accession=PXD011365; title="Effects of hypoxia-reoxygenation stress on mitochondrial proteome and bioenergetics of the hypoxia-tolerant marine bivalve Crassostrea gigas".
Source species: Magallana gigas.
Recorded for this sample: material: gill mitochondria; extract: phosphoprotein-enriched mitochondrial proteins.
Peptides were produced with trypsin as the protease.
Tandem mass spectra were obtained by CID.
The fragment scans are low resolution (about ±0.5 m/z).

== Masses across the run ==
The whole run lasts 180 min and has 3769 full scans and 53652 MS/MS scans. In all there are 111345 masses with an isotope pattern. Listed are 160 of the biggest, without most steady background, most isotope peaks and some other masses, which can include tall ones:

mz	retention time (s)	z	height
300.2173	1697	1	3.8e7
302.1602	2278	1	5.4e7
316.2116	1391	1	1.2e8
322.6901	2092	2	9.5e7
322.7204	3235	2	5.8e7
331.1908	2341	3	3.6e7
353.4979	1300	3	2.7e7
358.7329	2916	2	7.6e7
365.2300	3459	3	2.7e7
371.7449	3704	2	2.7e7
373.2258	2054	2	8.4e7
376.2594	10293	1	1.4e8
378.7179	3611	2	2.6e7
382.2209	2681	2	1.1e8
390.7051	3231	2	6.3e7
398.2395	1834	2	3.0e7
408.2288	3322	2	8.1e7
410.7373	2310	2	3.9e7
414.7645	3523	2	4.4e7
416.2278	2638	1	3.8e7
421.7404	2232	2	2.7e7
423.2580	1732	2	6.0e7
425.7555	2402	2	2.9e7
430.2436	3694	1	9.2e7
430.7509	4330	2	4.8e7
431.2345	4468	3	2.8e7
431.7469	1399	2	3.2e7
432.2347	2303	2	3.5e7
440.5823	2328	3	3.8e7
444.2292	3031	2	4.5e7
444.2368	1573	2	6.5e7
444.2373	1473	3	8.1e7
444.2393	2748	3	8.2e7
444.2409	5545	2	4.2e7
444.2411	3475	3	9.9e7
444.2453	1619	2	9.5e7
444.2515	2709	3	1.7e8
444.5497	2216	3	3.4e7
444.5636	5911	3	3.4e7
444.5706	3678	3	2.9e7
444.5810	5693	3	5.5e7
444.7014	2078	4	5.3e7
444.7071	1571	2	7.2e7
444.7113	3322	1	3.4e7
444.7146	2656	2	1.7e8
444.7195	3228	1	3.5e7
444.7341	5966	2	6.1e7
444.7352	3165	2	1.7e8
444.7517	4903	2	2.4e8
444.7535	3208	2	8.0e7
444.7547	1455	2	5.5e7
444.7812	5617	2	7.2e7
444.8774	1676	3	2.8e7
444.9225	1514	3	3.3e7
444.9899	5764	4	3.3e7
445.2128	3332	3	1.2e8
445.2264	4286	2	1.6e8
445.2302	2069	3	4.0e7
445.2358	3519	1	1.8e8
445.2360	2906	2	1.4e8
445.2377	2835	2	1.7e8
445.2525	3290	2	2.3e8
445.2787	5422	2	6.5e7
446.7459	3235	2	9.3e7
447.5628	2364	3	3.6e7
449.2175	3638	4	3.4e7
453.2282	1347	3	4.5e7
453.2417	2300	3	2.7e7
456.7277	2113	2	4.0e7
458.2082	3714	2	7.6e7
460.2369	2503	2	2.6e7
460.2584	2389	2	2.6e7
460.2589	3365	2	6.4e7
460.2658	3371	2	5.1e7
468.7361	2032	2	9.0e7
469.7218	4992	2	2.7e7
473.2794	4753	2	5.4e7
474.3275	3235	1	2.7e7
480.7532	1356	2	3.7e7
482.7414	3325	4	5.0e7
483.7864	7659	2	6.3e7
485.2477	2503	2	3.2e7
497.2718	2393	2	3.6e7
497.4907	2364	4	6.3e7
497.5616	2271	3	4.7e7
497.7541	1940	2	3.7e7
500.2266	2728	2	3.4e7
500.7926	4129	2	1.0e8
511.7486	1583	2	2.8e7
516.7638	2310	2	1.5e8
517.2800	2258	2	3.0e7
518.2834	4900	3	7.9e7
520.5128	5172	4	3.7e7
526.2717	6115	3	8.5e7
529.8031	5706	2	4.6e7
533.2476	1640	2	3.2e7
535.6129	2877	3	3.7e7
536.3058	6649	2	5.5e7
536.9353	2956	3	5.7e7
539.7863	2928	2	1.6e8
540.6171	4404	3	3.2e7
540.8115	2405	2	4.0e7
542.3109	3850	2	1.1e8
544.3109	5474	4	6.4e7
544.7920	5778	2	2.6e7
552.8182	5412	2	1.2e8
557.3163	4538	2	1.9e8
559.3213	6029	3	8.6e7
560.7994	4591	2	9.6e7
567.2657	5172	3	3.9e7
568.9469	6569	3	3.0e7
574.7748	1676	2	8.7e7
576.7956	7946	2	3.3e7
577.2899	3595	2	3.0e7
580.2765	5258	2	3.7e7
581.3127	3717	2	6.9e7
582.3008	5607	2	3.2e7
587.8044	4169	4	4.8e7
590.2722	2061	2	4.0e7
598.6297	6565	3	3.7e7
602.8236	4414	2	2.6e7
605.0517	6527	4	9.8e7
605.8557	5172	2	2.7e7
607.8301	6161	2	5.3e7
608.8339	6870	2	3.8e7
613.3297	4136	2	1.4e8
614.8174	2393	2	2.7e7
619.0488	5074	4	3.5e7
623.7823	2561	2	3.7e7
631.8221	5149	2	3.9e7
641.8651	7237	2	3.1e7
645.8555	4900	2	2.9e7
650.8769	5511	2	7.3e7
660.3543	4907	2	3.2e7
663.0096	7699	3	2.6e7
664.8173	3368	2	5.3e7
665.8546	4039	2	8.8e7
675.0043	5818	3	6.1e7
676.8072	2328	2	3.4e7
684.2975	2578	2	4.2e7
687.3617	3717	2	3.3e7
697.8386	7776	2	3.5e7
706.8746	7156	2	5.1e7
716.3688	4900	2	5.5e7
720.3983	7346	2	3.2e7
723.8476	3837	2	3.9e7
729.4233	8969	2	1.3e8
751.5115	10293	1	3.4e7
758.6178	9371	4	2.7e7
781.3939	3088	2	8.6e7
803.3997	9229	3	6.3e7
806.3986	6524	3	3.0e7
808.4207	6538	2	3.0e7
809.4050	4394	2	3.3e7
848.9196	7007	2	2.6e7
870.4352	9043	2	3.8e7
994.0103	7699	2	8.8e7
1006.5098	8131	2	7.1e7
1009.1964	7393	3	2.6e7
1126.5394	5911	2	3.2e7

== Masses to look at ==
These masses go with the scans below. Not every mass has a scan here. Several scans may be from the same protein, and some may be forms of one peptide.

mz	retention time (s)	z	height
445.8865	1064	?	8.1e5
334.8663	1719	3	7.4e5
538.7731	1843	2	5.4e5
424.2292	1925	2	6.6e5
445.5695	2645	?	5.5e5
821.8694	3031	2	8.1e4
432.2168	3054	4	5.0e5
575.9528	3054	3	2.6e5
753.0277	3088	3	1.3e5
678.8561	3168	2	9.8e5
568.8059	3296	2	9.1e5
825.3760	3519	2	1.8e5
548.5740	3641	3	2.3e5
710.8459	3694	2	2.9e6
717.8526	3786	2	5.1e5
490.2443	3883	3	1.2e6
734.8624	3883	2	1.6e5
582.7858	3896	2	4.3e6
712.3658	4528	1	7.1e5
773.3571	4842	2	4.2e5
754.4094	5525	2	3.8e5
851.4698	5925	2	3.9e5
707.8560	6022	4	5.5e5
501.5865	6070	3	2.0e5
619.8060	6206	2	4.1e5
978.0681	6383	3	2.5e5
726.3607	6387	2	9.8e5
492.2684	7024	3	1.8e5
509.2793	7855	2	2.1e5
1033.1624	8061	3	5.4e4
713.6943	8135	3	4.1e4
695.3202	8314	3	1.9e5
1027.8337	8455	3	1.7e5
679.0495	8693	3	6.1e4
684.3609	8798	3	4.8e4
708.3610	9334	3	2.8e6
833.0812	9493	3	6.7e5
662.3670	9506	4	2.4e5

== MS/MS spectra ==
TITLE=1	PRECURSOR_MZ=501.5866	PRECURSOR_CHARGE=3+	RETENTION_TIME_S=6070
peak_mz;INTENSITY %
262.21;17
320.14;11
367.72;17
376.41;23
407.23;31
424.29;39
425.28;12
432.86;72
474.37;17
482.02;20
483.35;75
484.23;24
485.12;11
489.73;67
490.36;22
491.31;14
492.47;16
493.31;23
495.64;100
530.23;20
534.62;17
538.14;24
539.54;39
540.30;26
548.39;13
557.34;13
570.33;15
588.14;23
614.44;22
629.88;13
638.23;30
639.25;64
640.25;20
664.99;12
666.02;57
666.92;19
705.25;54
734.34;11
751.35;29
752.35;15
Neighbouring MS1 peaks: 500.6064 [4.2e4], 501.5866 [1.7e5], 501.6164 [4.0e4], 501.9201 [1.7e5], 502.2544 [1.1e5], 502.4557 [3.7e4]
Top candidate: HGQTVDLLTMMTR
Certainty: 0.99
Lower-ranked matches: n/a
From: Caspase-7 (CGI_10023427, K1QSW8, Magallana gigas)
Assignments: 407.23 -> y3; 538.14 -> y4; 639.25 -> y5; 262.21 -> b5^2; 638.23 -> b6; 751.35 -> b7; 432.86 -> b8^2; 483.35 -> b9^2; 614.44 -> b11^2; 664.99 -> b12^2; 474.37 -> b9-H2O^2; 320.14 -> b6^2 or y5^2; 734.34 -> y6-H2O or b7-NH3; 495.64 -> parent-H2O^3; 640.25 -> y5 iso1

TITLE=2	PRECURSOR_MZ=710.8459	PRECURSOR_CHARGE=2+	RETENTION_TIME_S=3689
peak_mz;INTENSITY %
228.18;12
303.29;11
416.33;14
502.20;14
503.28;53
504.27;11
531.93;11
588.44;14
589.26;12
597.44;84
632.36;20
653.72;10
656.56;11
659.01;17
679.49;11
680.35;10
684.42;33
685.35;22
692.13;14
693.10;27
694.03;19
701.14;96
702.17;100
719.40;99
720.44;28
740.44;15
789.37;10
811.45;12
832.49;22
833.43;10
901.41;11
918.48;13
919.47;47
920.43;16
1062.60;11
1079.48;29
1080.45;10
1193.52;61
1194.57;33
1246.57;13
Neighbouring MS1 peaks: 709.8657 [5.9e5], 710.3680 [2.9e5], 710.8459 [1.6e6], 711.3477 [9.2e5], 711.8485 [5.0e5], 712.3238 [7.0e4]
Top candidate: NINC[Carbamidomethyl]SISESLQR
Certainty: 0.99
Lower-ranked matches: n/a
From: hydroxymethylglutaryl-CoA lyase (CGI_10014727, K1QY22, Magallana gigas)
Assignments: 303.29 -> y2; 416.33 -> y3; 503.28 -> y4; 632.36 -> y5; 719.40 -> y6; 832.49 -> y7; 919.47 -> y8; 1079.48 -> y9; 1193.52 -> y10; 597.44 -> y10^2; 228.18 -> b2; 502.20 -> b4; 589.26 -> b5; 789.37 -> b7; 918.48 -> b8; 1246.57 -> b11; 588.44 -> y10-H2O^2; 901.41 -> b8-NH3; 702.17 -> parent-H2O^2; 504.27 -> y4 iso1; 720.44 -> y6 iso1; 833.43 -> y7 iso1; 920.43 -> y8 iso1; 1080.45 -> y9 iso1; 1194.57 -> y10 iso1

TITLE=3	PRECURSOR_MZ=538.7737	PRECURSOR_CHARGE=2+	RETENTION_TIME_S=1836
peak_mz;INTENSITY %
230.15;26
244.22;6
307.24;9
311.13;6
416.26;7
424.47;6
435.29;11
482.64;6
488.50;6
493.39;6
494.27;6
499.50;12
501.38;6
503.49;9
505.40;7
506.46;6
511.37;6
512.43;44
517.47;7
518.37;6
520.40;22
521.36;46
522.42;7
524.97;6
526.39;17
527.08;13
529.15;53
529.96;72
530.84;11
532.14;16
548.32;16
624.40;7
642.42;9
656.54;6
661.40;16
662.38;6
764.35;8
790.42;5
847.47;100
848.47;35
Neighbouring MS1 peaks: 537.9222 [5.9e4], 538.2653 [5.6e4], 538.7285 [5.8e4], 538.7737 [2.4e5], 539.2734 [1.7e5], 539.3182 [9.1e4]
Top candidate: TQGEILQC[Carbamidomethyl]K
Certainty: 0.99
Lower-ranked matches: n/a
From: 60S ribosomal protein L18a (CGI_10026412, K1RDM2, Magallana gigas)
Assignments: 307.24 -> y2; 435.29 -> y3; 548.32 -> y4; 661.40 -> y5; 790.42 -> y6; 847.47 -> y7; 424.47 -> y7^2; 488.50 -> y8^2; 230.15 -> b2; 416.26 -> b4; 642.42 -> b6; 511.37 -> b5-H2O; 624.40 -> b6-H2O; 501.38 -> a5; 529.96 -> parent-H2O^2; 662.38 -> y5 iso1; 848.47 -> y7 iso1

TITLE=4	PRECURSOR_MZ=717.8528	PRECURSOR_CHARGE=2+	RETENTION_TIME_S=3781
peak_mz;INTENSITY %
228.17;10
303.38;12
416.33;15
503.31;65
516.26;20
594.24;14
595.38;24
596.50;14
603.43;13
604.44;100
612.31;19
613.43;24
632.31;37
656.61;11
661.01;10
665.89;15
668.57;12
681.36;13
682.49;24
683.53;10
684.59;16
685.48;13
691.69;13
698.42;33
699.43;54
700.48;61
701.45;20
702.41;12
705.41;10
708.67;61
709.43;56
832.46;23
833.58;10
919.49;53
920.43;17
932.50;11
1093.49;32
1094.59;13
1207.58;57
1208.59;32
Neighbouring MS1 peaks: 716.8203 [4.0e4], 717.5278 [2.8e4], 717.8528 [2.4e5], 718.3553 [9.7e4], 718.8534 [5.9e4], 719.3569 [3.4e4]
Against scan 2, the neutral mass is about 14.01 Da heavier. Shared peaks include that scan's b2, y2, y3, y4, y5, y7 and y8. Moved by the same mass: scan 2's b4 to 516.26, b5 to 603.43, b8 to 932.50, y9 to 1093.49, y10 to 1207.58.
Top candidate: NINC[Propionamide]SISESLQR
Certainty: 0.90
Lower-ranked matches: n/a
From: hydroxymethylglutaryl-CoA lyase (CGI_10014727, K1QY22, Magallana gigas)
Assignments: 303.38 -> y2; 416.33 -> y3; 503.31 -> y4; 632.31 -> y5; 832.46 -> y7; 919.49 -> y8; 1093.49 -> y9; 1207.58 -> y10; 604.44 -> y10^2; 661.01 -> y11^2; 228.17 -> b2; 516.26 -> b4; 603.43 -> b5; 932.50 -> b8; 595.38 -> y10-H2O^2; 698.42 -> b6-H2O; 708.67 -> parent-H2O^2; 833.58 -> y7 iso1; 920.43 -> y8 iso1; 1094.59 -> y9 iso1; 1208.59 -> y10 iso1

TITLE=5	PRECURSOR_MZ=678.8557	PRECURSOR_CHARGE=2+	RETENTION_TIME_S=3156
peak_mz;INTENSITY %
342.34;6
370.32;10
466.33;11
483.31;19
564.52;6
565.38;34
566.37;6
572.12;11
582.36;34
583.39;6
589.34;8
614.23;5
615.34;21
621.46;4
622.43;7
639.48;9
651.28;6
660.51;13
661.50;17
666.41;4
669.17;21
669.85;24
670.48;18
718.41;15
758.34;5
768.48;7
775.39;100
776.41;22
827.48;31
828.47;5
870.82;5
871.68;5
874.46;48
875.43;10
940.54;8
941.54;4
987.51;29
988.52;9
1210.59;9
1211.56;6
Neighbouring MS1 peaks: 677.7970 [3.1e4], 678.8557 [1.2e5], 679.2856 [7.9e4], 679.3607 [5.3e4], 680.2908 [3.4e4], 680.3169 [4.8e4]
Top candidate: AANILVGENNDVK
Certainty: 0.90
Lower-ranked matches: n/a
From: Tyrosine-protein kinase (A0A8W8KK71, Magallana gigas)
Assignments: 589.34 -> y5; 718.41 -> y6; 775.39 -> y7; 874.46 -> y8; 987.51 -> y9; 370.32 -> b4; 483.31 -> b5; 582.36 -> b6; 639.48 -> b7; 768.48 -> b8; 1210.59 -> b12; 758.34 -> y7-NH3; 466.33 -> b5-NH3; 564.52 -> b6-H2O; 565.38 -> b6-NH3; 621.46 -> b7-H2O; 622.43 -> b7-NH3; 342.34 -> a4; 669.85 -> parent-H2O^2; 566.37 -> b6-NH3 iso1; 583.39 -> b6 iso1; 776.41 -> y7 iso1; 875.43 -> y8 iso1; 988.52 -> y9 iso1; 1211.56 -> b12 iso1

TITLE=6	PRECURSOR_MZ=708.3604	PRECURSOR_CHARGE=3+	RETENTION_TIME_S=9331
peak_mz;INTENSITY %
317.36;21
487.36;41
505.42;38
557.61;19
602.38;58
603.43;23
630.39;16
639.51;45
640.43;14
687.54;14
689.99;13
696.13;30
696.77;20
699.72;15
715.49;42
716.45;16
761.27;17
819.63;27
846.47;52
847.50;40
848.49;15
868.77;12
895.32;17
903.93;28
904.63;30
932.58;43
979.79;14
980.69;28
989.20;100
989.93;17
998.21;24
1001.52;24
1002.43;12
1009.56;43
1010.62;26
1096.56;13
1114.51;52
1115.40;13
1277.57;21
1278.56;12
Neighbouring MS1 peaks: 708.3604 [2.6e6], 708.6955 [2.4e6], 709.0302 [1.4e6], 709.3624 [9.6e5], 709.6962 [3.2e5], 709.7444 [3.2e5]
Top candidate: GASGNVATEDVLYMLDGLGIK
Certainty: 0.99
Lower-ranked matches: n/a
From: hydroxymethylglutaryl-CoA lyase (CGI_10014727, K1QY22, Magallana gigas)
Assignments: 317.36 -> y3; 487.36 -> y5; 602.38 -> y6; 715.49 -> y7; 846.47 -> y8; 1009.56 -> y9; 505.42 -> y9^2; 819.63 -> y15^2; 998.21 -> y19^2; 1001.52 -> b11; 1114.51 -> b12; 557.61 -> b12^2; 1277.57 -> b13; 639.51 -> b13^2; 761.27 -> b15^2; 903.93 -> b18^2; 932.58 -> b19^2; 989.20 -> b20^2; 1096.56 -> b12-H2O; 696.13 -> b14-H2O^2; 630.39 -> a8 or b13-H2O^2; 603.43 -> y6 iso1; 716.45 -> y7 iso1; 1002.43 -> b11 iso1; 1010.62 -> y9 iso1; 1115.40 -> b12 iso1; 1278.56 -> b13 iso1

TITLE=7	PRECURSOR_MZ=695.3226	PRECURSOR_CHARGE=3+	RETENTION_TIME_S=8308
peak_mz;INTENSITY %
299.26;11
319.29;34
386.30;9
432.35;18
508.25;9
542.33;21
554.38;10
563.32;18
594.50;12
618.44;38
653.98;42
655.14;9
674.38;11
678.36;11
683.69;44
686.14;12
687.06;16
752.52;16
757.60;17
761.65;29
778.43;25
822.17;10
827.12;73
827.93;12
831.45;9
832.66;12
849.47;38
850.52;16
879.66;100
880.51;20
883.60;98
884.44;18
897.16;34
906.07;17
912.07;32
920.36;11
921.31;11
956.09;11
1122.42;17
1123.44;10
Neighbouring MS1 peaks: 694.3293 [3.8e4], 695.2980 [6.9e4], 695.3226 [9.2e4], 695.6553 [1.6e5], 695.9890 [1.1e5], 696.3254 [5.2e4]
Top candidate: IC[Carbamidomethyl]FSPDEASDIASQMIGSR
Certainty: 0.90
Lower-ranked matches: n/a
From: Succinate--CoA ligase [ADP-forming] subunit beta, mitochondrial (CGI_10016417, K1QCQ5, Magallana gigas)
Assignments: 319.29 -> y3; 432.35 -> y4; 563.32 -> y5; 778.43 -> y7; 849.47 -> y8; 832.66 -> y16^2; 906.07 -> y17^2; 508.25 -> b4; 920.36 -> b8; 1122.42 -> b10; 653.98 -> b12^2; 761.65 -> b14^2; 827.12 -> b15^2; 883.60 -> b16^2; 912.07 -> b17^2; 752.52 -> b14-H2O^2; 618.44 -> b11^2 or y12^2; 831.45 -> y8-H2O or b7-H2O; 850.52 -> y8 iso1; 1123.44 -> b10 iso1

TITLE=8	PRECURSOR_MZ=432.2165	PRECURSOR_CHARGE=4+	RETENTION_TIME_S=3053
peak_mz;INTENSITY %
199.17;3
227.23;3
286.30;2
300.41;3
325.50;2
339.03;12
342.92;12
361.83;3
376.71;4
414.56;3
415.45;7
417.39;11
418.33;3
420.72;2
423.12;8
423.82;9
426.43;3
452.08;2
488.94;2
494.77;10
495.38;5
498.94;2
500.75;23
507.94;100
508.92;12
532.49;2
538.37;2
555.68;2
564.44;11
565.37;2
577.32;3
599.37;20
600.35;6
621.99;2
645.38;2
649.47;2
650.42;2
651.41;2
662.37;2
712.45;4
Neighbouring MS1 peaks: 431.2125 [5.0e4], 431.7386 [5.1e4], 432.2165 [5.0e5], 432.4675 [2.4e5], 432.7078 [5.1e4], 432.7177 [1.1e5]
Top candidate: LIQEDIYEAHEHTK
Certainty: 0.99
Lower-ranked matches: n/a
From: Tyrosine-protein kinase (A0A8W8KK71, Magallana gigas)
Assignments: 361.83 -> y6^2; 426.43 -> y7^2; 507.94 -> y8^2; 339.03 -> y8^3; 564.44 -> y9^2; 621.99 -> y10^2; 500.75 -> y12^3; 227.23 -> b2; 599.37 -> b5; 712.45 -> b6; 417.39 -> y7-H2O^2; 199.17 -> a2; 600.35 -> b5 iso1

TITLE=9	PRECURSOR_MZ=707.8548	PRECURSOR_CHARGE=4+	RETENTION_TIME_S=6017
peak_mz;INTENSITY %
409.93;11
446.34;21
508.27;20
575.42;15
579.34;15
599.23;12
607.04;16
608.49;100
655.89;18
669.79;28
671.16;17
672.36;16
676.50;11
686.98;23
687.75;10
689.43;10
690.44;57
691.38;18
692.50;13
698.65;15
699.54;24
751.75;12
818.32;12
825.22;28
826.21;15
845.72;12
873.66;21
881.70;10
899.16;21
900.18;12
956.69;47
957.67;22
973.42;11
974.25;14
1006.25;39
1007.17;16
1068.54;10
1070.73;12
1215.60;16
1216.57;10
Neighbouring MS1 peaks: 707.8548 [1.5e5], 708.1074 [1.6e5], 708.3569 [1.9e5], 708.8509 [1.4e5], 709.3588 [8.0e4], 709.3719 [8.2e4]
Top candidate: YNQQHVISLEDVKLEDVQDEGTLR
Certainty: 0.99
Lower-ranked matches: n/a
From: Pleckstrin-like protein domain-containing family F member 2 (CGI_10007103, K1P8I1, Magallana gigas)
Assignments: 446.34 -> y4; 575.42 -> y5; 690.44 -> y6; 818.32 -> y7; 409.93 -> y7^2; 751.75 -> y13^2; 873.66 -> y15^2; 973.42 -> y17^2; 607.04 -> b10^2; 899.16 -> b15^2; 956.69 -> b16^2; 1006.25 -> b17^2; 671.16 -> b5 or b17^3; 691.38 -> y6 iso1

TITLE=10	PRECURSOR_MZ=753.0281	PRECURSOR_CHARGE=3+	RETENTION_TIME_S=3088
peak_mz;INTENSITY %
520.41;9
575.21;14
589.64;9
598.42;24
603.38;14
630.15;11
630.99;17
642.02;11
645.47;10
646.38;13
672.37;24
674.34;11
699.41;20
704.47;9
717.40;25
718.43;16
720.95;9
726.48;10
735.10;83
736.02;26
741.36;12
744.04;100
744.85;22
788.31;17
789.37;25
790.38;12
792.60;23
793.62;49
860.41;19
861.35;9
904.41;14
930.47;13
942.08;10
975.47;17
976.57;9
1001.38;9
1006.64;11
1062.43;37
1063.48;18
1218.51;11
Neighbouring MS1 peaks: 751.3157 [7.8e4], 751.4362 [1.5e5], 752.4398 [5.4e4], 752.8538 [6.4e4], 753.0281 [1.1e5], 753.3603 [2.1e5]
Top candidate: TADKQQPQAAGVSDADADLEAR
Certainty: 0.99
Lower-ranked matches: n/a
From: Charged multivesicular body protein 2a (A0A8W8JE92, Magallana gigas)
Assignments: 603.38 -> y5; 674.34 -> y6; 789.37 -> y7; 860.41 -> y8; 975.47 -> y9; 1062.43 -> y10; 1218.51 -> y12; 645.47 -> y13^2; 793.62 -> y16^2; 672.37 -> b6; 520.41 -> b10^2; 598.42 -> b12^2; 642.02 -> b13^2; 699.41 -> b14^2; 735.10 -> b15^2; 792.60 -> b16^2; 942.08 -> b19^2; 1006.64 -> b20^2; 741.36 -> a7; 790.38 -> y7 iso1; 861.35 -> y8 iso1; 976.57 -> y9 iso1; 1063.48 -> y10 iso1

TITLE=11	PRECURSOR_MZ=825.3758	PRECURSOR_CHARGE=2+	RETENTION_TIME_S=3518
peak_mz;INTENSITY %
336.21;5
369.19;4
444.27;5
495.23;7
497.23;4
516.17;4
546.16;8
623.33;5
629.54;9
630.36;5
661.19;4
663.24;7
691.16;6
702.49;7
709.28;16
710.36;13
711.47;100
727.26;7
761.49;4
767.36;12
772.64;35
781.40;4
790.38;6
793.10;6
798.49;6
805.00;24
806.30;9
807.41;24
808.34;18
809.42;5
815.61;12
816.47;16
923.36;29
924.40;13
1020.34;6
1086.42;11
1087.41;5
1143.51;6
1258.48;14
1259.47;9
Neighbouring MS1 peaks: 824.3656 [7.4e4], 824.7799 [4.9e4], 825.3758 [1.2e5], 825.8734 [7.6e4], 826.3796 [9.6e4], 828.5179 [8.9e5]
Top candidate: EVYN[Deamidated]GYVGGSQYNAK
Certainty: 0.98
Lower-ranked matches: n/a
From: Short-chain collagen C4 (CGI_10018585, K1R7U4, Magallana gigas)
Assignments: 495.23 -> y4; 623.33 -> y5; 710.36 -> y6; 767.36 -> y7; 1086.42 -> y10; 1143.51 -> y11; 1258.48 -> y12; 711.47 -> y13^2; 727.26 -> b6; 806.30 -> y8-H2O; 807.41 -> y8-NH3; 546.16 -> b5-H2O; 709.28 -> b6-H2O; 923.36 -> y9 or b9-NH3; 816.47 -> parent-H2O^2; 1087.41 -> y10 iso1; 1259.47 -> y12 iso1

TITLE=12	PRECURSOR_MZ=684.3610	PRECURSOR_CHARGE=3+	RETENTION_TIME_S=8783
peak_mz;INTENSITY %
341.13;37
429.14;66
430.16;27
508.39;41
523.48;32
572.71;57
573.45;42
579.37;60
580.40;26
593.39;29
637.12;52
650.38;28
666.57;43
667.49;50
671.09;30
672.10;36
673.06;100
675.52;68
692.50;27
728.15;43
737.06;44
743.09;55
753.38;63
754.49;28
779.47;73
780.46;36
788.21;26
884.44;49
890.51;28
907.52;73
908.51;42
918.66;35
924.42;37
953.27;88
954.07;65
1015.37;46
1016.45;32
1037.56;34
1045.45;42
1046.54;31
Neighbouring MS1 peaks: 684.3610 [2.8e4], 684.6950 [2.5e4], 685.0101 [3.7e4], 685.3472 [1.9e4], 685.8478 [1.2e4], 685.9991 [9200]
Top candidate: GLIKEPDEYVQSIFDGLK
Certainty: 0.90
Lower-ranked matches: n/a
From: Methylmalonic aciduria type A-like protein, mitochondrial (A0A8W8KZ12, Magallana gigas)
Assignments: 579.37 -> y5; 692.50 -> y6; 779.47 -> y7; 907.52 -> y8; 884.44 -> y15^2; 753.38 -> b7; 1045.45 -> b9; 523.48 -> b9^2; 572.71 -> b10^2; 637.12 -> b11^2; 737.06 -> b13^2; 953.27 -> b17^2; 890.51 -> y8-NH3; 580.40 -> y5 iso1; 754.49 -> b7 iso1; 780.46 -> y7 iso1; 908.51 -> y8 iso1; 1046.54 -> b9 iso1

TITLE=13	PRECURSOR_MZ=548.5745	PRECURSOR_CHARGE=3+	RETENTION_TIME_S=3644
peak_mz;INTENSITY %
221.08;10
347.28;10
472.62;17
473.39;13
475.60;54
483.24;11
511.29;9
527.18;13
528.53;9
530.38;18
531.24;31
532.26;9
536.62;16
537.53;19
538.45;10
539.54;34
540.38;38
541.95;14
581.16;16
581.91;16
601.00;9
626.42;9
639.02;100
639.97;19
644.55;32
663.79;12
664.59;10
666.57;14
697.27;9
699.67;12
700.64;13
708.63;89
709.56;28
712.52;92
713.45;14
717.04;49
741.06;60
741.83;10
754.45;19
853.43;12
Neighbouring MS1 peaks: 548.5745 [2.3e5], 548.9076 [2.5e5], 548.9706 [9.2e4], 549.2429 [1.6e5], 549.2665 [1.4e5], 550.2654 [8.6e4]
Top candidate: YGFN[Deamidated]SEGHEAVYNR
Certainty: 0.80
Lower-ranked matches: YGFNSEGHEAVYN[Deamidated]R (0.15)
The peaks do not settle the modification site.
From: Dihydroorotate dehydrogenase (quinone), mitochondrial (A0A8W8JQE0, Magallana gigas)
Assignments (first sequence): 581.16 -> y10^2; 639.02 -> y11^2; 712.52 -> y12^2; 475.60 -> y12^3; 741.06 -> y13^2; 221.08 -> b2; 483.24 -> b4

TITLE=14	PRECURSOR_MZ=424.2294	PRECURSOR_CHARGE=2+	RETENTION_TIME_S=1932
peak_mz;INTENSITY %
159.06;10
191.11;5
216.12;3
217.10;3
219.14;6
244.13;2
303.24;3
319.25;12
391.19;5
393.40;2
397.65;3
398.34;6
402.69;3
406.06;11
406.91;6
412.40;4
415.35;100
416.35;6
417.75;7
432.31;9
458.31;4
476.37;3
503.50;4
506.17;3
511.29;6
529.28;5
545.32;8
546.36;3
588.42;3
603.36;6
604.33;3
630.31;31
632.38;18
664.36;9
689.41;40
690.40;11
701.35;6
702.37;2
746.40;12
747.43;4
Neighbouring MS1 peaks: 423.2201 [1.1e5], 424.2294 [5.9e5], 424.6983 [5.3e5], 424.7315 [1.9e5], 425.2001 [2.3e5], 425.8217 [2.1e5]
Top candidate: TGGSLLGDK
Certainty: 0.99
Lower-ranked matches: n/a
From: Methylmalonic aciduria type A-like protein, mitochondrial (A0A8W8KZ12, Magallana gigas)
Assignments: 319.25 -> y3; 432.31 -> y4; 545.32 -> y5; 632.38 -> y6; 689.41 -> y7; 746.40 -> y8; 159.06 -> b2; 216.12 -> b3; 303.24 -> b4; 529.28 -> b6; 701.35 -> b8; 244.13 -> y2-H2O; 511.29 -> b6-H2O; 415.35 -> parent-H2O^2; 546.36 -> y5 iso1; 690.40 -> y7 iso1; 702.37 -> b8 iso1; 747.43 -> y8 iso1

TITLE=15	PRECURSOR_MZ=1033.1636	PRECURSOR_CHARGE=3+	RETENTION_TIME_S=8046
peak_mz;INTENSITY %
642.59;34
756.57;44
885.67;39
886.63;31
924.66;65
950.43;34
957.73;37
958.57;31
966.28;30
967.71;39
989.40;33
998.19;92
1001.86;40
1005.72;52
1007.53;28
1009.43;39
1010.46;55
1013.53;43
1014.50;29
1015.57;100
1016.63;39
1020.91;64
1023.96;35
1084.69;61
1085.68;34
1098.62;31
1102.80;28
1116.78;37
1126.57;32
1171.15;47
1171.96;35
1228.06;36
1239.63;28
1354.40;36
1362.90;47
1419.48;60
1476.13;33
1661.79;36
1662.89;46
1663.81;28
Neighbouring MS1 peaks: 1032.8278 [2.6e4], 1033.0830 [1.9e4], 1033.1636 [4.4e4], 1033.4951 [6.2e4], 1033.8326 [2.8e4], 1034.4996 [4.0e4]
Top candidate: SFMGPVM[Oxidation]VGSSQGGMSIEDVAQENPTAILK isolated at M+1
Certainty: 0.60
Lower-ranked matches: SFM[Oxidation]GPVMVGSSQGGMSIEDVAQENPTAILK isolated at M+1 (0.15); SFMGPVMVGSSQGGM[Oxidation]SIEDVAQENPTAILK isolated at M+1 (0.10)
The peaks do not settle the modification site.
From: Succinate--CoA ligase [ADP-forming] subunit beta, mitochondrial (CGI_10016417, K1QCQ5, Magallana gigas)
Assignments (first sequence): 642.59 -> y6; 756.57 -> y7; 885.67 -> y8; 1013.53 -> y9; 1084.69 -> y10; 1116.78 -> y22^2; 1239.63 -> y24^2; 1009.43 -> b10; 957.73 -> b19^2; 1171.15 -> b23^2; 1228.06 -> b24^2; 1362.90 -> b27^2; 1419.48 -> b28^2; 1476.13 -> b29^2; 998.19 -> b20-H2O^2; 1014.50 -> y9 iso1; 1085.68 -> y10 iso1

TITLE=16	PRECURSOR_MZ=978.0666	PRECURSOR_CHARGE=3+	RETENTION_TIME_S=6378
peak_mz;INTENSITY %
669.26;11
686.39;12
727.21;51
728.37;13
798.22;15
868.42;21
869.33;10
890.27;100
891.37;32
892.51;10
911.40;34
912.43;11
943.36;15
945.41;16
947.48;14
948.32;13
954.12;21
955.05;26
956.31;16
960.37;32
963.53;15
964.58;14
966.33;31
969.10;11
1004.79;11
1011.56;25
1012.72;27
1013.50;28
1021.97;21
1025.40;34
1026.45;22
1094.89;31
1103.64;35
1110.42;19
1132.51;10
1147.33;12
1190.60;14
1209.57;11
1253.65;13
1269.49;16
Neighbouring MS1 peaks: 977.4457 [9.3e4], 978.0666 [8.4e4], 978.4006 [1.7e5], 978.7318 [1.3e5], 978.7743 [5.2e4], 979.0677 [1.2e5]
Top candidate: HDATMIEINPMSESNDGTVYC[Carbamidomethyl]MDC[Propionamide]K
Certainty: 0.40
Lower-ranked matches: n/a
From: Succinate--CoA ligase [ADP-forming] subunit beta, mitochondrial (CGI_10016417, K1QCQ5, Magallana gigas), if the peptide is right
Assignments: 727.21 -> y5; 890.27 -> y6; 1147.33 -> y9; 1011.56 -> y17^2; 1132.51 -> y19^2; 669.26 -> b6; 798.22 -> b7; 911.40 -> b8; 1025.40 -> b9; 1253.65 -> b11; 1021.97 -> b19^2; 1103.64 -> b20^2; 963.53 -> b18-H2O^2; 728.37 -> y5 iso1; 891.37 -> y6 iso1; 912.43 -> b8 iso1; 1026.45 -> b9 iso1

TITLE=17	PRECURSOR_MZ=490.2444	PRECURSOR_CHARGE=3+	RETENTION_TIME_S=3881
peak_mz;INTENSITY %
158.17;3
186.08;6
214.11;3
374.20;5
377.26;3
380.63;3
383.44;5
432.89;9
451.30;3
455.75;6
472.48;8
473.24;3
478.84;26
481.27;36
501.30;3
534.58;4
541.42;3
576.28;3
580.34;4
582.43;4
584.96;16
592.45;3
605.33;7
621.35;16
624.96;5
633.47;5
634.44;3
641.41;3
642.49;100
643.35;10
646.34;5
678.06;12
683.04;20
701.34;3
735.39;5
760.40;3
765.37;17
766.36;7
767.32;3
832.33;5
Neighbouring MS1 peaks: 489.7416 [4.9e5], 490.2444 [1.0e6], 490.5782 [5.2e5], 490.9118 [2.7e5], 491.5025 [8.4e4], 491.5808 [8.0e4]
Top candidate: NADSRPTFEYLR
Certainty: 0.99
Lower-ranked matches: n/a
From: Tyrosine-protein kinase (A0A8W8KK71, Magallana gigas)
Assignments: 451.30 -> y3; 580.34 -> y4; 541.42 -> y8^2; 584.96 -> y9^2; 642.49 -> y10^2; 678.06 -> y11^2; 186.08 -> b2; 641.41 -> b6

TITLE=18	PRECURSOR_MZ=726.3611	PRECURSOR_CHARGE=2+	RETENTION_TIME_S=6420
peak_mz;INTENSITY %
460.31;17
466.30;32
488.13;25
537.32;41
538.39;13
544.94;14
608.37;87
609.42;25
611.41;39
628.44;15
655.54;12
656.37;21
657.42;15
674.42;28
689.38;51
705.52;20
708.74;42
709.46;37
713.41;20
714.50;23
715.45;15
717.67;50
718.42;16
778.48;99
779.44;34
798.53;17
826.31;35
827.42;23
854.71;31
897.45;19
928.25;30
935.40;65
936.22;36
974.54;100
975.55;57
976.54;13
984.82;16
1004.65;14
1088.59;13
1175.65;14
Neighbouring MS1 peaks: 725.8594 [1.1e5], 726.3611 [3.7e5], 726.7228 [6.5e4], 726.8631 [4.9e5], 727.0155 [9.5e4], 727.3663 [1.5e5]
Top candidate: EFSNPVGLAAGFDK
Certainty: 0.99
Lower-ranked matches: n/a
From: Dihydroorotate dehydrogenase (quinone), mitochondrial (A0A8W8JQE0, Magallana gigas)
Assignments: 466.30 -> y4; 537.32 -> y5; 608.37 -> y6; 778.48 -> y8; 974.54 -> y10; 1088.59 -> y11; 544.94 -> y11^2; 1175.65 -> y12; 674.42 -> b6; 460.31 -> b4-H2O; 656.37 -> b6-H2O; 713.41 -> b7-H2O; 897.45 -> b9-H2O; 717.67 -> parent-H2O^2; 538.39 -> y5 iso1; 609.42 -> y6 iso1; 779.44 -> y8 iso1; 975.55 -> y10 iso1

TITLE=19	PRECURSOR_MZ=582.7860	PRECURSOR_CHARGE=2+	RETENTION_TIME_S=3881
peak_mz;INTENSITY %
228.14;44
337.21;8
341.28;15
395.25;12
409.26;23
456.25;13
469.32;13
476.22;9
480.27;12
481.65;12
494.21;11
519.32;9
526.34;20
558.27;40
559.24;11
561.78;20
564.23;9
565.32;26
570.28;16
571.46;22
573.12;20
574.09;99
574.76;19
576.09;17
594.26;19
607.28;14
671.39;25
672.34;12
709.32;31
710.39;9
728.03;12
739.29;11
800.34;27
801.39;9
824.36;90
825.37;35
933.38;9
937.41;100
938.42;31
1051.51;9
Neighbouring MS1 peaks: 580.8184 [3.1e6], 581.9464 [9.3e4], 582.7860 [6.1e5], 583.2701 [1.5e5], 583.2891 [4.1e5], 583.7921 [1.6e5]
Top candidate: INIDDNASFR
Certainty: 0.99
Lower-ranked matches: n/a
From: Succinate--CoA ligase [ADP-forming] subunit beta, mitochondrial (CGI_10016417, K1QCQ5, Magallana gigas)
Assignments: 409.26 -> y3; 480.27 -> y4; 594.26 -> y5; 709.32 -> y6; 824.36 -> y7; 937.41 -> y8; 469.32 -> y8^2; 1051.51 -> y9; 526.34 -> y9^2; 228.14 -> b2; 341.28 -> b3; 456.25 -> b4; 739.29 -> b7-NH3; 574.09 -> parent-H2O^2; 710.39 -> y6 iso1; 825.37 -> y7 iso1; 938.42 -> y8 iso1

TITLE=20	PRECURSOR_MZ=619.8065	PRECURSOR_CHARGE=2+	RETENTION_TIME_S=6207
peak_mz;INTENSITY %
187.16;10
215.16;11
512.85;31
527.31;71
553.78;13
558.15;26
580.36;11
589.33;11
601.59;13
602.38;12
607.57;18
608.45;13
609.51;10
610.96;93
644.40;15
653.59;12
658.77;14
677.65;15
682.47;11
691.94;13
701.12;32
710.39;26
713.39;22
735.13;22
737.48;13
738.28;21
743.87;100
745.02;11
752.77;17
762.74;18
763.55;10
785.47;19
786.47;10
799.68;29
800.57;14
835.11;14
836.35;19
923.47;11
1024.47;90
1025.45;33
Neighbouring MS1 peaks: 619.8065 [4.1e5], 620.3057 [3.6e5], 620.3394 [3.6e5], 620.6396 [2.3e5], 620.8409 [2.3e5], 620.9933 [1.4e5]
Top candidate: TITNVDDFWK
Certainty: 0.90
Lower-ranked matches: n/a
From: Polycystin-2 (CGI_10003936, K1PC79, Magallana gigas)
Assignments: 710.39 -> y5; 923.47 -> y7; 1024.47 -> y8; 512.85 -> y8^2; 215.16 -> b2; 644.40 -> b6; 187.16 -> a2; 610.96 -> parent-H2O^2; 1025.45 -> y8 iso1

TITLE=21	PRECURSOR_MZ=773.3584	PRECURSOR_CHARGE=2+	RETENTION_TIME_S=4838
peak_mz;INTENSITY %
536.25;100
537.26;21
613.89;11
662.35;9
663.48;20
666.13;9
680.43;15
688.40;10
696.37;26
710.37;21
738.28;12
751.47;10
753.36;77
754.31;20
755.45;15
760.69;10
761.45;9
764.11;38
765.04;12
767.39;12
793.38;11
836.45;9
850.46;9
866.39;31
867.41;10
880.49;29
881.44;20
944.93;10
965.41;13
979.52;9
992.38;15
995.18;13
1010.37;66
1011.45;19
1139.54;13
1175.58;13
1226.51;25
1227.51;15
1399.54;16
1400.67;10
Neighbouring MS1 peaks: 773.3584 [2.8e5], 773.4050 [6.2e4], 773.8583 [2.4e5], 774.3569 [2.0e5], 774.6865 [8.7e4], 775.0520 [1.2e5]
Top candidate: GYVSC[Propionamide]VLGC[Carbamidomethyl]PYEK
Certainty: 0.90
Lower-ranked matches: n/a
From: hydroxymethylglutaryl-CoA lyase (CGI_10014727, K1QY22, Magallana gigas)
Assignments: 536.25 -> y4; 696.37 -> y5; 753.36 -> y6; 866.39 -> y7; 965.41 -> y8; 1139.54 -> y9; 1226.51 -> y10; 613.89 -> y10^2; 663.48 -> y11^2; 680.43 -> b6; 793.38 -> b7; 850.46 -> b8; 1010.37 -> b9; 1399.54 -> b12; 662.35 -> b6-H2O; 992.38 -> b9-H2O; 764.11 -> parent-H2O^2; 537.26 -> y4 iso1; 754.31 -> y6 iso1; 867.41 -> y7 iso1; 1011.45 -> b9 iso1; 1227.51 -> y10 iso1; 1400.67 -> b12 iso1

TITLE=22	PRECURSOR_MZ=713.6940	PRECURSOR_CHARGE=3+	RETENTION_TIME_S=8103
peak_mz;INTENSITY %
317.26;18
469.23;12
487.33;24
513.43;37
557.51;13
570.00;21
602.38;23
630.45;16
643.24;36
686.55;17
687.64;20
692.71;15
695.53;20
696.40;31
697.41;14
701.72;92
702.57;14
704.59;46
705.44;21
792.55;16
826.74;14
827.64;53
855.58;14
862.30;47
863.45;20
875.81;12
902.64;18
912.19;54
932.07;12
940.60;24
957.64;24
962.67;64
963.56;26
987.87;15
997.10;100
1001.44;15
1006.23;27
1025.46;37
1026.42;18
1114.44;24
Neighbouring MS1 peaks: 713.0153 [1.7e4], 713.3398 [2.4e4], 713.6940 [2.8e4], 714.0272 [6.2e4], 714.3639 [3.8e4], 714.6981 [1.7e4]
Compared with scan 6, this peptide measures about 16.00 Da heavier. The peaks in common include scan 6's b11, b12, y3, y5 and y6. Shifted by that mass, divided by the ion's charge: that scan's b18^2 to 912.19, b19^2 to 940.60, b20^2 to 997.10, y8 to 862.30, y9 to 1025.46.
Top candidate: GASGNVATEDVLYM[Oxidation]LDGLGIK
Certainty: 0.99
Lower-ranked matches: n/a
From: hydroxymethylglutaryl-CoA lyase (CGI_10014727, K1QY22, Magallana gigas)
Assignments: 317.26 -> y3; 487.33 -> y5; 602.38 -> y6; 862.30 -> y8; 1025.46 -> y9; 513.43 -> y9^2; 570.00 -> y10^2; 827.64 -> y15^2; 962.67 -> y18^2; 1006.23 -> y19^2; 1001.44 -> b11; 1114.44 -> b12; 826.74 -> b16^2; 855.58 -> b17^2; 912.19 -> b18^2; 940.60 -> b19^2; 997.10 -> b20^2; 469.23 -> b6-NH3 or y5-H2O; 863.45 -> y8 iso1; 1026.42 -> y9 iso1

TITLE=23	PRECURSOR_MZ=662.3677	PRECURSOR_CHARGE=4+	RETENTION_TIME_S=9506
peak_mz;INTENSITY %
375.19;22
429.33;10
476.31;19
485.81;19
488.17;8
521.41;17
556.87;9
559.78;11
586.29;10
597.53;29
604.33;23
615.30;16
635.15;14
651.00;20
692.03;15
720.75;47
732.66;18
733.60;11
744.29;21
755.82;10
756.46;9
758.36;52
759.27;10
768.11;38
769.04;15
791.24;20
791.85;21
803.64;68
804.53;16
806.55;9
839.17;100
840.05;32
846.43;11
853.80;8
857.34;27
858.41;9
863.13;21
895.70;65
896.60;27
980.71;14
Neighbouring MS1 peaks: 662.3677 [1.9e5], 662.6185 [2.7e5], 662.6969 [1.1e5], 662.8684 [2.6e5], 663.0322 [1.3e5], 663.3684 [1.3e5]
Top candidate: C[Carbamidomethyl]DVIAQGIIAAAEELHLKVPIMVR
Certainty: 0.99
Lower-ranked matches: n/a
From: Succinate--CoA ligase [ADP-forming] subunit beta, mitochondrial (CGI_10016417, K1QCQ5, Magallana gigas)
Assignments: 615.30 -> y5; 732.66 -> y12^2; 768.11 -> y13^2; 803.64 -> y14^2; 839.17 -> y15^2; 559.78 -> y15^3; 895.70 -> y16^2; 980.71 -> y18^2; 720.75 -> y20^3; 758.36 -> y21^3; 375.19 -> b3; 488.17 -> b4; 744.29 -> b7; 857.34 -> b8; 846.43 -> b16^2; 858.41 -> b8 iso1

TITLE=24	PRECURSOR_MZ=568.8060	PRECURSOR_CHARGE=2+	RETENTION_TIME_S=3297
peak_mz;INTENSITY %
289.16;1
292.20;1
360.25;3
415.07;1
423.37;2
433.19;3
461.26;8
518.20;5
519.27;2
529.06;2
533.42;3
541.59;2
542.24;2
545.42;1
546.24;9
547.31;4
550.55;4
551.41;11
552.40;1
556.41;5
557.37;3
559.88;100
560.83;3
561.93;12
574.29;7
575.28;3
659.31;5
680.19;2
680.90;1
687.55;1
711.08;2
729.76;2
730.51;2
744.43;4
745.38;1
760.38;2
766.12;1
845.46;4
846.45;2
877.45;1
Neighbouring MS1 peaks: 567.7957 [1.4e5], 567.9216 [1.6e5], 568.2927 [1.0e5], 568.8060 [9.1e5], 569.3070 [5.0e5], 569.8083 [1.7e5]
Top candidate: QYTGILTANR
Certainty: 0.99
Lower-ranked matches: n/a
From: Short-chain collagen C4 (CGI_10018585, K1R7U4, Magallana gigas)
Assignments: 289.16 -> y2; 360.25 -> y3; 461.26 -> y4; 574.29 -> y5; 744.43 -> y7; 845.46 -> y8; 556.41 -> y5-H2O; 433.19 -> b4-NH3; 546.24 -> b5-NH3; 659.31 -> b6-NH3; 559.88 -> parent-H2O^2; 547.31 -> b5-NH3 iso1; 575.28 -> y5 iso1; 745.38 -> y7 iso1; 846.45 -> y8 iso1

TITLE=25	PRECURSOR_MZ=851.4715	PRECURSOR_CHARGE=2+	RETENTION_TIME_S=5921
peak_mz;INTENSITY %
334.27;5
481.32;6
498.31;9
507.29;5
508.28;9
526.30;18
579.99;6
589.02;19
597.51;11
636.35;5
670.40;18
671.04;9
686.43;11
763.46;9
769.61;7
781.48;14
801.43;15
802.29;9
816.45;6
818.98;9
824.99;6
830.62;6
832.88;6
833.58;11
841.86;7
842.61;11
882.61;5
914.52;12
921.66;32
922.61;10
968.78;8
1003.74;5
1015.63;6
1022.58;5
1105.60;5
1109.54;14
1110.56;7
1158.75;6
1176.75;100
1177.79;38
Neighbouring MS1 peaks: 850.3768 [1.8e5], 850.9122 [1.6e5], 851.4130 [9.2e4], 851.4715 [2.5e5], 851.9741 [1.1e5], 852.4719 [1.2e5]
Top candidate: SGAFYPGTPVQPVLIR
Certainty: 0.90
Lower-ranked matches: n/a
From: Sulfhydryl light chain (A0A8W8KEN1, Magallana gigas)
Assignments: 597.51 -> y5; 921.66 -> y8; 1022.58 -> y9; 1176.75 -> y11; 589.02 -> y11^2; 670.40 -> y12^2; 526.30 -> b5; 781.48 -> b8; 1105.60 -> b11; 1158.75 -> y11-H2O; 579.99 -> y11-H2O^2; 508.28 -> b5-H2O; 763.46 -> b8-H2O; 498.31 -> a5; 842.61 -> parent-H2O^2; 922.61 -> y8 iso1; 1177.79 -> y11 iso1

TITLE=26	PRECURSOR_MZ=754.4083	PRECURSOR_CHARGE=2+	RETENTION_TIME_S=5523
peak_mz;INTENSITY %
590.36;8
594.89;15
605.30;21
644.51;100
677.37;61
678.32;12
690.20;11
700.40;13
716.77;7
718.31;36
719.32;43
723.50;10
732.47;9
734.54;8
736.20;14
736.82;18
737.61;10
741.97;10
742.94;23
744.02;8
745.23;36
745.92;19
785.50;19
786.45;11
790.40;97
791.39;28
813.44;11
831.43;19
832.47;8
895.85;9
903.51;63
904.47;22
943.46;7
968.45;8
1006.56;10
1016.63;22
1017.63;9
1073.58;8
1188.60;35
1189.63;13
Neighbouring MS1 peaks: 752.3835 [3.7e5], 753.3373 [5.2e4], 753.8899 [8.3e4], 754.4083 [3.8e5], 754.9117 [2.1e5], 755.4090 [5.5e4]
Top candidate: GYVN[Deamidated]GLIISNTTVR
Certainty: 0.98
Lower-ranked matches: n/a
From: Dihydroorotate dehydrogenase (quinone), mitochondrial (A0A8W8JQE0, Magallana gigas)
Assignments: 590.36 -> y5; 677.37 -> y6; 790.40 -> y7; 903.51 -> y8; 1016.63 -> y9; 1073.58 -> y10; 1188.60 -> y11; 594.89 -> y11^2; 644.51 -> y12^2; 605.30 -> b6; 718.31 -> b7; 831.43 -> b8; 700.40 -> b7-H2O; 813.44 -> b8-H2O; 745.23 -> parent-H2O^2; 678.32 -> y6 iso1; 791.39 -> y7 iso1; 832.47 -> b8 iso1; 904.47 -> y8 iso1; 1017.63 -> y9 iso1; 1189.63 -> y11 iso1

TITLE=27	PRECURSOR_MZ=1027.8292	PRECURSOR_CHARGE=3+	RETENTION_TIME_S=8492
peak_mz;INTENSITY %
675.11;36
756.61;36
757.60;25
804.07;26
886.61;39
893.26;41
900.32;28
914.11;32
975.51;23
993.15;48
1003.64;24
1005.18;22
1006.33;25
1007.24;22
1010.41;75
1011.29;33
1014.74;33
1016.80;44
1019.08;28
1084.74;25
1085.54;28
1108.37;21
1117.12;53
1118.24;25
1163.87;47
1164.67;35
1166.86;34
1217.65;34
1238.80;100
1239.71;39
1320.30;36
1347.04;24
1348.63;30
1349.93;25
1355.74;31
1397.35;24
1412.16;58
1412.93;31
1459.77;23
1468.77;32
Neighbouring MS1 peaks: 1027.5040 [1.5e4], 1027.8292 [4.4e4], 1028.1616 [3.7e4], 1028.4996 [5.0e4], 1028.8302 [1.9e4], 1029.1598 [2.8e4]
Top candidate: SFMGPVMVGSSQGGMSIEDVAQEN[Deamidated]PTAILK
Certainty: 0.50
Lower-ranked matches: n/a
From: Succinate--CoA ligase [ADP-forming] subunit beta, mitochondrial (CGI_10016417, K1QCQ5, Magallana gigas), if the peptide is right
Assignments: 886.61 -> y8; 1014.74 -> y9; 1085.54 -> y10; 1117.12 -> y22^2; 1166.86 -> y23^2; 1349.93 -> y27-H2O^2; 975.51 -> b10-H2O

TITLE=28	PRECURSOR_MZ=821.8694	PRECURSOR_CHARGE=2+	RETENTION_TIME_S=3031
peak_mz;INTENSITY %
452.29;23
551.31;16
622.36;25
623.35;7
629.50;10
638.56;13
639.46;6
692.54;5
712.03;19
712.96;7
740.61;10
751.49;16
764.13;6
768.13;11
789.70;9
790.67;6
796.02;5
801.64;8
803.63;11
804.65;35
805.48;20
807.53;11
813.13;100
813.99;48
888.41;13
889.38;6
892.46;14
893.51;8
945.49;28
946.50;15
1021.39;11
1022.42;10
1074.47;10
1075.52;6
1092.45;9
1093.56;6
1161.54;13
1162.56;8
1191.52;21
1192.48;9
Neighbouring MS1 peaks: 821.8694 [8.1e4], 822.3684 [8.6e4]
Top candidate: YGFNSEGHEAVYNR
Certainty: 0.99
Lower-ranked matches: n/a
From: Dihydroorotate dehydrogenase (quinone), mitochondrial (A0A8W8JQE0, Magallana gigas)
Assignments: 452.29 -> y3; 551.31 -> y4; 622.36 -> y5; 751.49 -> y6; 888.41 -> y7; 945.49 -> y8; 1161.54 -> y10; 638.56 -> y11^2; 712.03 -> y12^2; 740.61 -> y13^2; 892.46 -> b8; 1021.39 -> b9; 1092.45 -> b10; 1191.52 -> b11; 629.50 -> y11-H2O^2; 1074.47 -> y9 or b10-H2O; 813.13 -> parent-H2O^2; 623.35 -> y5 iso1; 889.38 -> y7 iso1; 893.51 -> b8 iso1; 946.50 -> y8 iso1; 1093.56 -> b10 iso1; 1162.56 -> y10 iso1; 1192.48 -> b11 iso1

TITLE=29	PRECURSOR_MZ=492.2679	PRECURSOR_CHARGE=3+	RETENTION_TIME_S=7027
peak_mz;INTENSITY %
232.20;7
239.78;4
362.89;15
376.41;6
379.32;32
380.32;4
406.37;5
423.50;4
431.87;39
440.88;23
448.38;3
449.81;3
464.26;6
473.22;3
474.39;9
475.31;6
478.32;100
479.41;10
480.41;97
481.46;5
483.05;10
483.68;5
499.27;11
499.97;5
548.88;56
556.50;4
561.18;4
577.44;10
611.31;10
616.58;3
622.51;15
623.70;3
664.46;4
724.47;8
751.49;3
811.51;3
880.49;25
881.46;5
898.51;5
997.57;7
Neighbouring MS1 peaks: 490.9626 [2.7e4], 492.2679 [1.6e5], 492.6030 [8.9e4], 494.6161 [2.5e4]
Top candidate: TPDSPILSSVVFGR
Certainty: 0.99
Lower-ranked matches: n/a
From: Dihydroorotate dehydrogenase (quinone), mitochondrial (A0A8W8JQE0, Magallana gigas)
Assignments: 232.20 -> y2; 379.32 -> y3; 478.32 -> y4; 239.78 -> y4^2; 577.44 -> y5; 664.46 -> y6; 751.49 -> y7; 376.41 -> y7^2; 611.31 -> b6; 724.47 -> b7; 362.89 -> b7^2; 811.51 -> b8; 406.37 -> b8^2; 898.51 -> b9; 449.81 -> b9^2; 997.57 -> b10; 499.27 -> b10^2; 548.88 -> b11^2; 622.51 -> b12^2; 880.49 -> b9-H2O; 440.88 -> b9-H2O^2; 480.41 -> y9-H2O^2 or b5-H2O; 380.32 -> y3 iso1; 479.41 -> y4 iso1; 881.46 -> b9-H2O iso1

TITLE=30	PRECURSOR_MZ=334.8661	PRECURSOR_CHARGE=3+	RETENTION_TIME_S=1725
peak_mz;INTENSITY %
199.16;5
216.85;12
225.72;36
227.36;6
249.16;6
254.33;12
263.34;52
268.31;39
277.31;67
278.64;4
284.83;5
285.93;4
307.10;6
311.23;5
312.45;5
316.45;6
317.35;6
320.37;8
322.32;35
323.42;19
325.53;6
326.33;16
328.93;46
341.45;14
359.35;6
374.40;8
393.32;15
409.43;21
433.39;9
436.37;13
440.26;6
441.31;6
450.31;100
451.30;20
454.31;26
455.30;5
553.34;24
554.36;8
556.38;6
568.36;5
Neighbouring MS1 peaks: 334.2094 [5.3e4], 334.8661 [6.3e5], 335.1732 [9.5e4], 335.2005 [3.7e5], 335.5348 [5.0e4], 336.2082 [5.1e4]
Top candidate: VRPTVQFR
Certainty: 0.95
Lower-ranked matches: n/a
From: Tyrosine-protein kinase (A0A8W8KK71, Magallana gigas)
Assignments: 322.32 -> y2; 450.31 -> y3; 225.72 -> y3^2; 374.40 -> y6^2; 454.31 -> b4; 553.34 -> b5; 277.31 -> b5^2; 341.45 -> b6^2; 436.37 -> b4-H2O; 268.31 -> b5-H2O^2; 328.93 -> parent-H2O^3; 451.30 -> y3 iso1; 455.30 -> b4 iso1; 554.36 -> b5 iso1

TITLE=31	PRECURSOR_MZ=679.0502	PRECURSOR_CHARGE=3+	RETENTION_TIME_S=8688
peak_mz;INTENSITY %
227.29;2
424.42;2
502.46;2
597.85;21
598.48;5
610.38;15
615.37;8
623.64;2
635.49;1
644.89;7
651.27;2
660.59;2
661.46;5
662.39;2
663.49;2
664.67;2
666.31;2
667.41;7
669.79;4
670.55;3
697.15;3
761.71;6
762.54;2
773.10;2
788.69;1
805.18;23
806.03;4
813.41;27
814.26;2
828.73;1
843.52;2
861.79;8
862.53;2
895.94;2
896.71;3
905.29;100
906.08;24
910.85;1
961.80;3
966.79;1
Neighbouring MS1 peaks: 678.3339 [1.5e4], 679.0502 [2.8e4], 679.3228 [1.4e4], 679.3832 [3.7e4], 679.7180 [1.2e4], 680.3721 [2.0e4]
Top candidate: LLSLSEFIEGVKGDSTIVK
Certainty: 0.99
Lower-ranked matches: n/a
From: EF-hand domain-containing protein (A0A8W8LZ19, Magallana gigas)
Assignments: 502.46 -> y10^2; 697.15 -> y13^2; 761.71 -> y14^2; 805.18 -> y15^2; 861.79 -> y16^2; 905.29 -> y17^2; 961.80 -> y18^2; 597.85 -> y17-H2O^3

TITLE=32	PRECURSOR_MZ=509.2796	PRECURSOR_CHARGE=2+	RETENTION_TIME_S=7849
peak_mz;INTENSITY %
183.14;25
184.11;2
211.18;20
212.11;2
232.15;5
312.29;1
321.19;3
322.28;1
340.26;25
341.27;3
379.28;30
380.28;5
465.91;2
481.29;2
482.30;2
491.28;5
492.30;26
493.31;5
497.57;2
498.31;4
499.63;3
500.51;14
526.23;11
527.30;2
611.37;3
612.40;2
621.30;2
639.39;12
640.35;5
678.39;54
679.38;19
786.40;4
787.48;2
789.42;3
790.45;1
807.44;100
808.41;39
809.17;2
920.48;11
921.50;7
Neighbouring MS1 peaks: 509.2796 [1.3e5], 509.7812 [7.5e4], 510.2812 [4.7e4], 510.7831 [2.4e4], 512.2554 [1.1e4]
Top candidate: PLEWLFGR
Certainty: 0.99
Lower-ranked matches: n/a
From: Charged multivesicular body protein 2a (A0A8W8JE92, Magallana gigas)
Assignments: 232.15 -> y2; 379.28 -> y3; 492.30 -> y4; 678.39 -> y5; 807.44 -> y6; 920.48 -> y7; 211.18 -> b2; 340.26 -> b3; 526.23 -> b4; 639.39 -> b5; 786.40 -> b6; 789.42 -> y6-H2O; 183.14 -> a2; 312.29 -> a3; 498.31 -> a4; 611.37 -> a5; 500.51 -> parent-H2O^2; 380.28 -> y3 iso1; 493.31 -> y4 iso1; 527.30 -> b4 iso1; 640.35 -> b5 iso1; 679.38 -> y5 iso1; 787.48 -> b6 iso1; 808.41 -> y6 iso1; 921.50 -> y7 iso1

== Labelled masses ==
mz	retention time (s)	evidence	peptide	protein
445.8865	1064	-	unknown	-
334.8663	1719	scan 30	VRPTVQFR	Tyrosine-protein kinase (A0A8W8KK71)
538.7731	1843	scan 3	TQGEILQC[Carbamidomethyl]K	60S ribosomal protein L18a (K1RDM2)
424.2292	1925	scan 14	TGGSLLGDK	Methylmalonic aciduria type A-like protein, mitochondrial (A0A8W8KZ12)
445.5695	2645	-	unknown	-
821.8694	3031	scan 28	YGFNSEGHEAVYNR	Dihydroorotate dehydrogenase (quinone), mitochondrial (A0A8W8JQE0)
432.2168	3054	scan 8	LIQEDIYEAHEHTK	Tyrosine-protein kinase (A0A8W8KK71)
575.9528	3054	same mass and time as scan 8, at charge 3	LIQEDIYEAHEHTK	Tyrosine-protein kinase (A0A8W8KK71)
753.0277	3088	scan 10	TADKQQPQAAGVSDADADLEAR	Charged multivesicular body protein 2a (A0A8W8JE92)
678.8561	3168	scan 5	AANILVGENNDVK	Tyrosine-protein kinase (A0A8W8KK71)
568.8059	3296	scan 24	QYTGILTANR	Short-chain collagen C4 (K1R7U4)
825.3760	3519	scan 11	EVYN[Deamidated]GYVGGSQYNAK	Short-chain collagen C4 (K1R7U4)
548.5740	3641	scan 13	YGFN[Deamidated]SEGHEAVYNR (site uncertain)	Dihydroorotate dehydrogenase (quinone), mitochondrial (A0A8W8JQE0)
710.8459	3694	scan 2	NINC[Carbamidomethyl]SISESLQR	hydroxymethylglutaryl-CoA lyase (K1QY22)
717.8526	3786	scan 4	NINC[Propionamide]SISESLQR	hydroxymethylglutaryl-CoA lyase (K1QY22)
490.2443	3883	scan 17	NADSRPTFEYLR	Tyrosine-protein kinase (A0A8W8KK71)
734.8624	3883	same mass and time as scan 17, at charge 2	NADSRPTFEYLR	Tyrosine-protein kinase (A0A8W8KK71)
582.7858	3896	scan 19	INIDDNASFR	Succinate--CoA ligase [ADP-forming] subunit beta, mitochondrial (K1QCQ5)
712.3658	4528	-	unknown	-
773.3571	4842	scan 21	GYVSC[Propionamide]VLGC[Carbamidomethyl]PYEK	hydroxymethylglutaryl-CoA lyase (K1QY22)
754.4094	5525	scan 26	GYVN[Deamidated]GLIISNTTVR	Dihydroorotate dehydrogenase (quinone), mitochondrial (A0A8W8JQE0)
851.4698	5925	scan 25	SGAFYPGTPVQPVLIR	Sulfhydryl light chain (A0A8W8KEN1)
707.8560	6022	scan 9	YNQQHVISLEDVKLEDVQDEGTLR	Pleckstrin-like protein domain-containing family F member 2 (K1P8I1)
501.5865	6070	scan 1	HGQTVDLLTMMTR	Caspase-7 (K1QSW8)
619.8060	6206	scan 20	TITNVDDFWK	Polycystin-2 (K1PC79)
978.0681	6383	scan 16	HDATMIEINPMSESNDGTVYC[Carbamidomethyl]MDC[Propionamide]K (only a guess)	Succinate--CoA ligase [ADP-forming] subunit beta, mitochondrial (K1QCQ5), if the peptide is right
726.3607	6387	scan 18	EFSNPVGLAAGFDK	Dihydroorotate dehydrogenase (quinone), mitochondrial (A0A8W8JQE0)
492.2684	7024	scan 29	TPDSPILSSVVFGR	Dihydroorotate dehydrogenase (quinone), mitochondrial (A0A8W8JQE0)
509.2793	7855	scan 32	PLEWLFGR	Charged multivesicular body protein 2a (A0A8W8JE92)
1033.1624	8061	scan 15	SFMGPVM[Oxidation]VGSSQGGMSIEDVAQENPTAILK isolated at M+1 (site uncertain)	Succinate--CoA ligase [ADP-forming] subunit beta, mitochondrial (K1QCQ5)
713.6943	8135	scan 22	GASGNVATEDVLYM[Oxidation]LDGLGIK	hydroxymethylglutaryl-CoA lyase (K1QY22)
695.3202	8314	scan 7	IC[Carbamidomethyl]FSPDEASDIASQMIGSR	Succinate--CoA ligase [ADP-forming] subunit beta, mitochondrial (K1QCQ5)
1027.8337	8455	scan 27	SFMGPVMVGSSQGGMSIEDVAQEN[Deamidated]PTAILK (uncertain)	Succinate--CoA ligase [ADP-forming] subunit beta, mitochondrial (K1QCQ5), if the peptide is right
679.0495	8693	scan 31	LLSLSEFIEGVKGDSTIVK	EF-hand domain-containing protein (A0A8W8LZ19)
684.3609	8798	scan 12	GLIKEPDEYVQSIFDGLK	Methylmalonic aciduria type A-like protein, mitochondrial (A0A8W8KZ12)
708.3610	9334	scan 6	GASGNVATEDVLYMLDGLGIK	hydroxymethylglutaryl-CoA lyase (K1QY22)
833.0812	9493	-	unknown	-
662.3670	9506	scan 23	C[Carbamidomethyl]DVIAQGIIAAAEELHLKVPIMVR	Succinate--CoA ligase [ADP-forming] subunit beta, mitochondrial (K1QCQ5)

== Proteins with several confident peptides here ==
- Scans 2, 4, 6, 21 and 22: 3 peptides of hydroxymethylglutaryl-CoA lyase (CGI_10014727, K1QY22, Magallana gigas). These scans cover residues 113-124, 141-153 and 246-266 of its 301 residues.
- Scans 5, 8, 17 and 30: 4 peptides of Tyrosine-protein kinase (A0A8W8KK71, Magallana gigas). These scans cover residues 218-225, 357-369, 378-391 and 474-485 of its 505 residues.
- Scans 7, 15, 19 and 23: 4 peptides of Succinate--CoA ligase [ADP-forming] subunit beta, mitochondrial (CGI_10016417, K1QCQ5, Magallana gigas). These scans cover residues 110-128, 164-193, 264-273 and 373-396 of its 452 residues. Scans 16 and 27 may belong here too.
- Scans 10 and 32: 2 peptides of Charged multivesicular body protein 2a (A0A8W8JE92, Magallana gigas). These scans cover residues 2-9 and 195-216 of its 223 residues.
- Scans 11 and 24: 2 peptides of Short-chain collagen C4 (CGI_10018585, K1R7U4, Magallana gigas). These scans cover residues 65-79 and 157-166 of its 224 residues.
- Scans 12 and 14: 2 peptides of Methylmalonic aciduria type A-like protein, mitochondrial (A0A8W8KZ12, Magallana gigas). These scans cover residues 75-92 and 184-192 of its 415 residues.
- Scans 13, 18, 26, 28 and 29: 4 peptides of Dihydroorotate dehydrogenase (quinone), mitochondrial (A0A8W8JQE0, Magallana gigas). These scans cover residues 78-105, 152-165 and 275-288 of its 396 residues.